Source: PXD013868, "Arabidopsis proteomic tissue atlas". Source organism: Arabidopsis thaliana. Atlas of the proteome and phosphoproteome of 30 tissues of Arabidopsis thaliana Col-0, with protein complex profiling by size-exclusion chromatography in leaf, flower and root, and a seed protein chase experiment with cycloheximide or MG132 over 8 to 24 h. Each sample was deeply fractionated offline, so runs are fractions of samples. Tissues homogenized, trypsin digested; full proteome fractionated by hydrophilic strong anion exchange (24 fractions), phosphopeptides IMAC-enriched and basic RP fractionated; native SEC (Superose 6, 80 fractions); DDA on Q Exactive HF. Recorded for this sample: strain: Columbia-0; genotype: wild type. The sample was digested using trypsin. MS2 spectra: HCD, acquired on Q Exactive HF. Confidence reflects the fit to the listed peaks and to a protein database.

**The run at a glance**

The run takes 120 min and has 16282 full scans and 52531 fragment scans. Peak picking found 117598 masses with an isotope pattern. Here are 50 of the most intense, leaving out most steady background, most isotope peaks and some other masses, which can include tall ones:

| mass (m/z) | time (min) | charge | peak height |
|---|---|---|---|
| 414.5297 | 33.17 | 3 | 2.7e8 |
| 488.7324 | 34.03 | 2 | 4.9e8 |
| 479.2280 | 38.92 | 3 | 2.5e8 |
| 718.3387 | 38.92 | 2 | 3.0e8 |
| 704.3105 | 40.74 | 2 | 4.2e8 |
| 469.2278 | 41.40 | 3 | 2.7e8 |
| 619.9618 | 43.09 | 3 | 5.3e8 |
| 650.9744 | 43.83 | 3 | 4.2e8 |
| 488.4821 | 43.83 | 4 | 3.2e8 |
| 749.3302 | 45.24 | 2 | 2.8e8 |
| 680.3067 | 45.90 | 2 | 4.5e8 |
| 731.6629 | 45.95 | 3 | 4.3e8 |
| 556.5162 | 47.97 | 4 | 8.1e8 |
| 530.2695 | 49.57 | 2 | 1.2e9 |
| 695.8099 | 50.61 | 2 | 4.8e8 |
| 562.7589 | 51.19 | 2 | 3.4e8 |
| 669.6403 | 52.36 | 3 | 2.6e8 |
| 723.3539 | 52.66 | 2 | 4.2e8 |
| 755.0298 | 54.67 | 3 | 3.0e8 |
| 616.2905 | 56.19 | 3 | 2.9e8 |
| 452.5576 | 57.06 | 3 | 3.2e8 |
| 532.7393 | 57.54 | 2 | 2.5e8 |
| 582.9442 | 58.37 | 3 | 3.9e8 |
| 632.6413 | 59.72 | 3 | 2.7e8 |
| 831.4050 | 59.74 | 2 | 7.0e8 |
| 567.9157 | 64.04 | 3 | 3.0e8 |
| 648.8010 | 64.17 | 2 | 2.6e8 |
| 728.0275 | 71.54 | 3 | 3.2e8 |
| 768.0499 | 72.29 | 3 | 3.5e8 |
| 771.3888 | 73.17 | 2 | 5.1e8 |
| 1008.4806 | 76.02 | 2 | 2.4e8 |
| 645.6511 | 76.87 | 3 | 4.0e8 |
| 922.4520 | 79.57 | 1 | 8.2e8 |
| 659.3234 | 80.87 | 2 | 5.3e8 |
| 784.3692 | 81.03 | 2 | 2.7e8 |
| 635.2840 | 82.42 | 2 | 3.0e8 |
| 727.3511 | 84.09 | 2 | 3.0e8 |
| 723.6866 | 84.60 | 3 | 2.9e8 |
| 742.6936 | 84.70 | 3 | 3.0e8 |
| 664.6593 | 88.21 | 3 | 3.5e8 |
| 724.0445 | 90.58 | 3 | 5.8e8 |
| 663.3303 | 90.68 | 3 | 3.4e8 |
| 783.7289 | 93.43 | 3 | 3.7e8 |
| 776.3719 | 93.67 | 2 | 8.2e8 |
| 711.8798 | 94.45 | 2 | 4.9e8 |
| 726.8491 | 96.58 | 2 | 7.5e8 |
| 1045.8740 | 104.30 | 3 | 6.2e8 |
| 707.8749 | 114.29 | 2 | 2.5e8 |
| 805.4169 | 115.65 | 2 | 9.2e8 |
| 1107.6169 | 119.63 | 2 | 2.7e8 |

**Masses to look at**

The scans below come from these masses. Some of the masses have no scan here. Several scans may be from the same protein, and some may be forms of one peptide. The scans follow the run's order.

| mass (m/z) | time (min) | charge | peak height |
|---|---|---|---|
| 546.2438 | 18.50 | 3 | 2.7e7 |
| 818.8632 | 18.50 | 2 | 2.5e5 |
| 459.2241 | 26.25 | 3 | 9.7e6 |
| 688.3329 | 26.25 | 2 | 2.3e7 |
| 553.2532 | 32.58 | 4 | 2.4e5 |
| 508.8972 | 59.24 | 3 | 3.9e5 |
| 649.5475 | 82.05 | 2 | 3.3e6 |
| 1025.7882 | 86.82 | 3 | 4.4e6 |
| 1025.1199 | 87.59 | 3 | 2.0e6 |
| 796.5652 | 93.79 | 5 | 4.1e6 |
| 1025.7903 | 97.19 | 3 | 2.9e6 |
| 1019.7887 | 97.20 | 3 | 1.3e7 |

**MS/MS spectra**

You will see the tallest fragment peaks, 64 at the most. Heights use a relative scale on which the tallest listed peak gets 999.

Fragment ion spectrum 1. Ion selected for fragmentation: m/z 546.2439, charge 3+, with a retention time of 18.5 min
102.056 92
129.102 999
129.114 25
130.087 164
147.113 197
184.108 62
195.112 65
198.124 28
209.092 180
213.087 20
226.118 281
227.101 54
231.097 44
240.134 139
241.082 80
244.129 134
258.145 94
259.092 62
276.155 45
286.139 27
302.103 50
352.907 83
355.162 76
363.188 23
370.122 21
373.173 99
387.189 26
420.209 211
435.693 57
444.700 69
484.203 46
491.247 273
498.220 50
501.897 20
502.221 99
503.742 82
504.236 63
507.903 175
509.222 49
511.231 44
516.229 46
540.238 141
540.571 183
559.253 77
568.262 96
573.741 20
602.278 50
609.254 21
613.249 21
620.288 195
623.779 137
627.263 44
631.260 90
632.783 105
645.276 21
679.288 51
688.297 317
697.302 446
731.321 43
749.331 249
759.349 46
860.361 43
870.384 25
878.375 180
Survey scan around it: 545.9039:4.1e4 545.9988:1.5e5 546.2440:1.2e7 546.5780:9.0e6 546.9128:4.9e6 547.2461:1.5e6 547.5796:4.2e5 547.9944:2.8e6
Top hit: DKEEEKEEEAGSEK [very strong, 99%]
From: H/ACA ribonucleoprotein complex subunit 4 (CBF5, Q9LD90)
Matched peaks: y1 +K 147.113, y2 +E 276.155, y3 +S 363.188, y4 +G 420.209, y5 +A 491.247, y6 +E 620.288, y7 +E 749.331, y8 +E 878.375, y9^2 +K 503.742, y10^2 +E 568.262, y11^2 +E 632.783, y12^2 +E 697.302, y13^3 +K 507.903, b2 +DK 244.129, b3 +E 373.173, b5 +EE 631.260, b6 +K 759.349, b7^2 +E 444.700, b8^2 +E 509.222, b9^2 +E 573.741, y1-H2O 129.102, y1-NH3 130.087, y2-H2O 258.145, y6-H2O 602.278, y7-H2O 731.321, y8-H2O 860.361, y10-H2O^2 559.253, y11-H2O^2 623.779, y12-H2O^2 688.297, b2-H2O 226.118, b2-NH3 227.101, b3-H2O 355.162, b4-H2O 484.203, b5-H2O 613.249, b7-H2O 870.384, b7-H2O^2 435.693, precursor-H2O^3 540.238, precursor-NH3^3 540.571, int(EE-CO) 231.097, int(EE-H2O) 241.082, int(EE) 259.092, int(KEE) 387.189, int(KEEE) 516.229, Imm-E 102.056

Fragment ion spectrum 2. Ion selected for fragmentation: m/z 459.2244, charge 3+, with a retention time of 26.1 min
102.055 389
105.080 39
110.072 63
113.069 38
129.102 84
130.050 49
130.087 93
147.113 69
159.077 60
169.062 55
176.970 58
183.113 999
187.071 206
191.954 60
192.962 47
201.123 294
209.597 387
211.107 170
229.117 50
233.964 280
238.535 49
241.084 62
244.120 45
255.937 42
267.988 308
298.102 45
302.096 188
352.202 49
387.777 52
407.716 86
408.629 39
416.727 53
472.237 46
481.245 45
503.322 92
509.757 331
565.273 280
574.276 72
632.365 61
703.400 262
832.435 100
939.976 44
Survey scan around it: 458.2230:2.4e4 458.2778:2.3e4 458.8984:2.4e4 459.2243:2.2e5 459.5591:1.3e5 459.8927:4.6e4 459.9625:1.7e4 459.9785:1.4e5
Top hit: EVEGEEAEEKVK [very strong, 99%]
From: H/ACA ribonucleoprotein complex subunit 4 (CBF5, Q9LD90)
Matched peaks: y1 +K 147.113, y4 +EKV 503.322, y5 +E 632.365, y6 +A 703.400, y6^2 352.202, y7 +E 832.435, y7^2 416.727, y8^2 +E 481.245, y9^2 +G 509.757, y10^2 +E 574.276, b2 +EV 229.117, y1-H2O 129.102, y1-NH3 130.087, y7-H2O^2 407.716, y8-H2O^2 472.237, y10-H2O^2 565.273, b2-H2O 211.107, a1 102.055, a2 201.123, int(EG-CO) 159.077, int(EG-H2O) 169.062, int(EG) 187.071

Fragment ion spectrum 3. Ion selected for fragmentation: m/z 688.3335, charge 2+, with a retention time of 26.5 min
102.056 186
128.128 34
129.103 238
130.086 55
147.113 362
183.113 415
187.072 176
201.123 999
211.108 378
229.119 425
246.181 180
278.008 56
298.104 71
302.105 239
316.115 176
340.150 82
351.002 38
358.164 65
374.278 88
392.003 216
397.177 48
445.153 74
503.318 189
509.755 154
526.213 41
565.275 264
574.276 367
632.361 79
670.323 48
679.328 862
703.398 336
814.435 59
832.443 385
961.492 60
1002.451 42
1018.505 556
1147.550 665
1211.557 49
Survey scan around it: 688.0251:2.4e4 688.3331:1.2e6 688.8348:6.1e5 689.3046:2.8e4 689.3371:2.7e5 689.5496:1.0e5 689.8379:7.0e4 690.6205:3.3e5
Same neutral mass as scan 2, at another charge and at about the same time. The peaks in common include scan 2's b2, y1, y4, y5, y6, y7, y9^2 and y10^2.
Top hit: EVEGEEAEEKVK [very strong, 99%]
From: H/ACA ribonucleoprotein complex subunit 4 (CBF5, Q9LD90)
Matched peaks: y1 +K 147.113, y2 +V 246.181, y3 +K 374.278, y4 +E 503.318, y5 +E 632.361, y6 +A 703.398, y7 +E 832.443, y8 +E 961.492, y9 +G 1018.505, y9^2 509.755, y10 +E 1147.550, y10^2 574.276, b2 +EV 229.119, b3 +E 358.164, y1-H2O 129.103, y1-NH3 130.086, y7-H2O 814.435, y10-H2O^2 565.275, b2-H2O 211.108, b3-H2O 340.150, b4-H2O 397.177, b5-H2O 526.213, b11-H2O 1211.557, a1 102.056, a2 201.123, precursor-H2O^2 679.328, int(EG) 187.072, int(EGE-H2O) 298.104, int(EGE) 316.115, int(EGEE) 445.153

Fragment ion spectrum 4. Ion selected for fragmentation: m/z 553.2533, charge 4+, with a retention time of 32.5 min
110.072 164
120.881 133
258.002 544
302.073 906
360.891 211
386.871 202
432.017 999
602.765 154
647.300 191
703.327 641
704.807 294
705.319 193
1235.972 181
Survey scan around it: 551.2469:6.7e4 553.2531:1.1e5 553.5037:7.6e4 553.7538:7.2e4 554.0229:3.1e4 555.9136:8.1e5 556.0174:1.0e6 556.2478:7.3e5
Top hit: SKDTEAAVDAEDESAAEKSEK [weak, 60%]
From: H/ACA ribonucleoprotein complex subunit 4 (CBF5, Q9LD90), if the peptide is right
Matched peaks: y12^2 647.300, y13^2 +D 704.807, b7 703.327, y11-H2O^2 602.765

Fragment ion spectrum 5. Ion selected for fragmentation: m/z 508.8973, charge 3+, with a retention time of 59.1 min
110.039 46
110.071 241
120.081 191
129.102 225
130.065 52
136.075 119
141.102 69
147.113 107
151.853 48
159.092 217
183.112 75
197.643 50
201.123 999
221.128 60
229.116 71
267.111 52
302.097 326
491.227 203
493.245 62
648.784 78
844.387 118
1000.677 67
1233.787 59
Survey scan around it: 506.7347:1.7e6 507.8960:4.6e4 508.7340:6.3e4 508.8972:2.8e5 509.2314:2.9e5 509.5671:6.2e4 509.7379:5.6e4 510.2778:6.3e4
Top hit: DLWEHSTYSC[+57.0215]VK [strong, 90%]
From: Alpha-galactosidase 2 (AGAL2, Q8RX86)
Matched peaks: y1 +K 147.113, y4 +SC[+57.0215]V 493.245, y7 +STY 844.387, y8^2 +H 491.227, y10^2 +WE 648.784, b2 +DL 229.116, y1-H2O 129.102, a2 201.123, int(EH) 267.111, Imm-H 110.071, Imm-Y 136.075, Imm-W 159.092

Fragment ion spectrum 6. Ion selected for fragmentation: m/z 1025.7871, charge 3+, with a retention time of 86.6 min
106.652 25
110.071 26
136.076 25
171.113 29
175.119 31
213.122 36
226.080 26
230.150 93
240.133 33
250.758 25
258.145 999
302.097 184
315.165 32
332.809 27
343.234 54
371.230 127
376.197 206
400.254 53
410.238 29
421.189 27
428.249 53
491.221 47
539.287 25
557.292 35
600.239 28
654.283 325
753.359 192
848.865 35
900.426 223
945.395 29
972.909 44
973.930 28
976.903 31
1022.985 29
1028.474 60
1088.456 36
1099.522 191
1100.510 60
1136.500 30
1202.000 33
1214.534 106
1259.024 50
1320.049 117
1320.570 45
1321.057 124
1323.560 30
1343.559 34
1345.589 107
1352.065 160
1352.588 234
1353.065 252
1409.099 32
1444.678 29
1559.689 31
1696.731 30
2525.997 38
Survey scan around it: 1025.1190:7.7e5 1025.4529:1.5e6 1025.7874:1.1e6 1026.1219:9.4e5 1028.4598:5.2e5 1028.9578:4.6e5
Top hit: SGILGENNNMVTM[+15.9949]HDVMDAQFVYDNSR selected as M+2 [strong, 90%]; or SGILGENNNM[+15.9949]VTMHDVMDAQFVYDNSR selected as M+2 [very weak, 5%]
From: H/ACA ribonucleoprotein complex subunit 4 (CBF5, Q9LD90)
Matched peaks, taking the likeliest candidate: y1 +R 175.119, y3 +NS 376.197, y4 +D 491.221, y5 +Y 654.283, y6 +V 753.359, y7 +F 900.426, y8 +Q 1028.474, y9 +A 1099.522, y10 +D 1214.534, y11 +M 1345.589, y12 +V 1444.678, y13 +D 1559.689, y14 +H 1696.731, y14^2 848.865, y16^2 +TM[+15.9949] 972.909, y20^2 1202.000, y21^2 +N 1259.024, y22^2 +E 1323.560, y23^2 +G 1352.065, b3 +SGI 258.145, b4 +L 371.230, b5 +G 428.249, b6 +E 557.292, y19-NH3^2 1136.500, y23-NH3^2 1343.559, b3-H2O 240.133, b5-H2O 410.238, b6-H2O 539.287, a3 230.150, a4 343.234, a5 400.254, int(GI) 171.113, Imm-H 110.071, Imm-Y 136.076

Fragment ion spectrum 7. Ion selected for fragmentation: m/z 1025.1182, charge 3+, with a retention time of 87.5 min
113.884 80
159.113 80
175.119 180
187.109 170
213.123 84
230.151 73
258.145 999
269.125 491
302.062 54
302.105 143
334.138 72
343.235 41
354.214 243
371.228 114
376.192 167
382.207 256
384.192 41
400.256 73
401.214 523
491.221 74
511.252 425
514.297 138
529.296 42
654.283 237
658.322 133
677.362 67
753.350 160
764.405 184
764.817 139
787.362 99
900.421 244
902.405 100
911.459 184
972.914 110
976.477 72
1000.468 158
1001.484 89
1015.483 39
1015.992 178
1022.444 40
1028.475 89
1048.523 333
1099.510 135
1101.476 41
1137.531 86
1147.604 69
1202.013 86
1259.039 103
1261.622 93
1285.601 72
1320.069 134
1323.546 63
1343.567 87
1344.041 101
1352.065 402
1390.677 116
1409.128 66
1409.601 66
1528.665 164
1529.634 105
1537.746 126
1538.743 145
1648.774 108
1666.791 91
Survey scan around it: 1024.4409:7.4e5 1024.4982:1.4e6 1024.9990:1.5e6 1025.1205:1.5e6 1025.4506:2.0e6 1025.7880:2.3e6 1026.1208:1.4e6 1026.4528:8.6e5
Top hit: SGILGENNNMVTMHDVM[+15.9949]DAQFVYDNSR [strong, 85%]; or SGILGENNNMVTM[+15.9949]HDVMDAQFVYDNSR [very weak, 15%]
From: H/ACA ribonucleoprotein complex subunit 4 (CBF5, Q9LD90)
Matched peaks, taking the likeliest candidate: y1 +R 175.119, y3 +NS 376.192, y4 +D 491.221, y5 +Y 654.283, y6 +V 753.350, y7 +F 900.421, y8 +Q 1028.475, y9 +A 1099.510, y16^2 972.914, y17^2 +V 1022.444, y20^2 +NNM 1202.013, y21^2 +N 1259.039, y22^2 +E 1323.546, y23^2 +G 1352.065, b3 +SGI 258.145, b4 +L 371.228, y11-H2O 1343.567, y23-CH4SO^2 1320.069, a3 230.151, a4 343.235

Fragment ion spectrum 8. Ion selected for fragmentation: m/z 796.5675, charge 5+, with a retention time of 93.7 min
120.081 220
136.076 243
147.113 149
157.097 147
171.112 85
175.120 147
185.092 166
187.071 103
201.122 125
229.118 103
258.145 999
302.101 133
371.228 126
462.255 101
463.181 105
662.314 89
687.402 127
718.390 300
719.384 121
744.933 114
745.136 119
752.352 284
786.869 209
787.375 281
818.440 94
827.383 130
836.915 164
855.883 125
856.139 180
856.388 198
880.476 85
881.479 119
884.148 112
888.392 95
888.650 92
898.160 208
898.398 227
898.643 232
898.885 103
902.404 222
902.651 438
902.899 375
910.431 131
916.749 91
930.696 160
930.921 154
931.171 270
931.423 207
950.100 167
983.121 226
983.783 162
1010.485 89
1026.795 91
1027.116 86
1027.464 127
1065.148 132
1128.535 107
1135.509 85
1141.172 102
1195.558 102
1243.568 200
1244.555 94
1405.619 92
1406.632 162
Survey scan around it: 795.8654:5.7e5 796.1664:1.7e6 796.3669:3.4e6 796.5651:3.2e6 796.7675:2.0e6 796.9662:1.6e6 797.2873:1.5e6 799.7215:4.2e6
Top hit: SGILGENNNMVTMHDVMDAQFVYDNSRDESYLRR selected as M+2 [moderate, 70%]; or SGILGENNNMVTMHDVMDAQ[+0.9840]FVYDNSRDESYLRR selected as M+1 [very weak, 10%]
From: H/ACA ribonucleoprotein complex subunit 4 (CBF5, Q9LD90), if the peptide is right
Matched peaks, taking the likeliest candidate: y1 +R 175.120, y12^2 787.375, y13^2 +V 836.915, y14^2 +F 910.431, y23^3 950.100, y24^3 +V 983.121, y25^3 +M 1026.795, b3 +SGI 258.145, b4 +L 371.228, Imm-F 120.081, Imm-Y 136.076

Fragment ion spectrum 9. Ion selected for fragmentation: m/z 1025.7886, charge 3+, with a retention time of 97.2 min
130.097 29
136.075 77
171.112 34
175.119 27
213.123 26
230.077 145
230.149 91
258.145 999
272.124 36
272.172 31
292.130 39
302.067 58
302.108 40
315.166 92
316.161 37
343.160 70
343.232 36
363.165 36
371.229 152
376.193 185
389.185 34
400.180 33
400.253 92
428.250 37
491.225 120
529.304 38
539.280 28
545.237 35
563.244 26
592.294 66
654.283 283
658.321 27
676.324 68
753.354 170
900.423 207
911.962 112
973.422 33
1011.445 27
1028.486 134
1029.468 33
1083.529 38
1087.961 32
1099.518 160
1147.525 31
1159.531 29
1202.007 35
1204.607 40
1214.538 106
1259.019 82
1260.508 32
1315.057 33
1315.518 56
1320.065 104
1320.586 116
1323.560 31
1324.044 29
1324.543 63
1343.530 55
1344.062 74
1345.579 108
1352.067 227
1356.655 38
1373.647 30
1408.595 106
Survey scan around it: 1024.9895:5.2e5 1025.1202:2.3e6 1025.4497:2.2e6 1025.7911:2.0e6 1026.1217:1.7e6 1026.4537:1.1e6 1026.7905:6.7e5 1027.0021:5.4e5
Top hit: SGILGENNNMVTM[+15.9949]HDVMDAQFVYDNSR selected as M+2 [weak, 50%]; or SGILGENNNM[+15.9949]VTMHDVMDAQFVYDNSR selected as M+2 [weak, 50%]
From: H/ACA ribonucleoprotein complex subunit 4 (CBF5, Q9LD90)
Matched peaks, taking the likeliest candidate: y1 +R 175.119, y3 +NS 376.193, y4 +D 491.225, y5 +Y 654.283, y6 +V 753.354, y7 +F 900.423, y8 +Q 1028.486, y9 +A 1099.518, y10 +D 1214.538, y11 +M 1345.579, y18^2 1087.961, y20^2 +NN 1202.007, y21^2 +N 1259.019, y22^2 +E 1323.560, y23^2 +G 1352.067, y24^2 +L 1408.595, b3 +SGI 258.145, b4 +L 371.229, b5 +G 428.250, y8-NH3 1011.445, y22-NH3^2 1315.057, y23-CH4SO^2 1320.065, y23-NH3^2 1343.530, b6-H2O 539.280, a3 230.149, a4 343.232, a5 400.253, int(GI) 171.112, int(DN) 230.077, Imm-Y 136.075

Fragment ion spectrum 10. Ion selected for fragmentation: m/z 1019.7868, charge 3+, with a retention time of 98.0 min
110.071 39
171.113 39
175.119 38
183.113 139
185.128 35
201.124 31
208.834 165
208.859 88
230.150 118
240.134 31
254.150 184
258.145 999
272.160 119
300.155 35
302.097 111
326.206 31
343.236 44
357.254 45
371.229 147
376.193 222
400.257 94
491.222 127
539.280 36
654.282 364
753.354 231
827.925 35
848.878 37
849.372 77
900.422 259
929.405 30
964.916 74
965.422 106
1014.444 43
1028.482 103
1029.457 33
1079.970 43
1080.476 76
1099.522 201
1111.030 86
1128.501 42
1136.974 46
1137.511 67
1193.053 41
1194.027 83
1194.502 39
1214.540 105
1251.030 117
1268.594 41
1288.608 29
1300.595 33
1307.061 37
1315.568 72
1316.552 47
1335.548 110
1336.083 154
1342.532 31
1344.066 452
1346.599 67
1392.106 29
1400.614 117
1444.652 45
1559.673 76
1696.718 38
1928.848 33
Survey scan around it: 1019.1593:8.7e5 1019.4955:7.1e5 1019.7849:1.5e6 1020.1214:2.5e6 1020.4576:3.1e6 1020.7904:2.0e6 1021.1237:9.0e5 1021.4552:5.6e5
Relative to scan 7, this peptide measures about 15.99 Da lighter. Shared peaks include that scan's y1, y3, y4, y5, y6, y7, y8 and y9. Moved by the same mass, divided by the ion's charge: scan 7's y16^2 to 964.916, y17^2 to 1014.444, y20^2 to 1194.027, y21^2 to 1251.030, y22^2 to 1315.568.
Top hit: SGILGENNNMVTMHDVMDAQFVYDNSR [very strong, 99%]
From: H/ACA ribonucleoprotein complex subunit 4 (CBF5, Q9LD90)
Matched peaks: y1 +R 175.119, y3 +NS 376.193, y4 +D 491.222, y5 +Y 654.282, y6 +V 753.354, y7 +F 900.422, y8 +Q 1028.482, y9 +A 1099.522, y10 +D 1214.540, y12 +VM 1444.652, y13 +D 1559.673, y14 +H 1696.718, y14^2 848.878, y16 +TM 1928.848, y16^2 964.916, y17^2 +V 1014.444, y18^2 +M 1079.970, y19^2 +N 1136.974, y20^2 +N 1194.027, y21^2 +N 1251.030, y22^2 +E 1315.568, y23^2 +G 1344.066, y24^2 +L 1400.614, b3 +SGI 258.145, b4 +L 371.229, y19-NH3^2 1128.501, y22-NH3^2 1307.061, y23-NH3^2 1335.548, y24-NH3^2 1392.106, b3-H2O 240.134, b6-H2O 539.280, a3 230.150, a4 343.236, int(GI) 171.113, int(VT-H2O) 183.113, int(VT) 201.124, int(LGE) 300.155, Imm-H 110.071, y16^2 13C 965.422, y18^2 13C 1080.476

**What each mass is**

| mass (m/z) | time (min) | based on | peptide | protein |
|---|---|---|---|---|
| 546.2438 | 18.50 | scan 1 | DKEEEKEEEAGSEK | CBF5 |
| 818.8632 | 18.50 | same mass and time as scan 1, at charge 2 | DKEEEKEEEAGSEK | CBF5 |
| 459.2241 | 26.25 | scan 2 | EVEGEEAEEKVK | CBF5 |
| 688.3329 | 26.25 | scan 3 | EVEGEEAEEKVK | CBF5 |
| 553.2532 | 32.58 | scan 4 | SKDTEAAVDAEDESAAEKSEK (uncertain) | CBF5, if the peptide is right |
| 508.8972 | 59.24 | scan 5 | DLWEHSTYSC[+57.0215]VK | AGAL2 |
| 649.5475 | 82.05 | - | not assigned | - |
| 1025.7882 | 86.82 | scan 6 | SGILGENNNMVTM[+15.9949]HDVMDAQFVYDNSR selected as M+2 (site uncertain) | CBF5 |
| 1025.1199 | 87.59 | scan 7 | SGILGENNNMVTMHDVM[+15.9949]DAQFVYDNSR (site uncertain) | CBF5 |
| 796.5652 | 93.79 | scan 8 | SGILGENNNMVTMHDVMDAQFVYDNSRDESYLRR selected as M+2 (uncertain) | CBF5, if the peptide is right |
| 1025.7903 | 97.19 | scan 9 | SGILGENNNMVTM[+15.9949]HDVMDAQFVYDNSR selected as M+2 (site uncertain) | CBF5 |
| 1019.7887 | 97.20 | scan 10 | SGILGENNNMVTMHDVMDAQFVYDNSR | CBF5 |

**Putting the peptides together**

- Scans 1, 2, 3, 6, 7, 9 and 10: 3 peptides of H/ACA ribonucleoprotein complex subunit 4 (CBF5, Q9LD90). These scans cover residues 242-268, 463-474 and 483-496 of its 565 residues. Scans 4 and 8 may belong here too.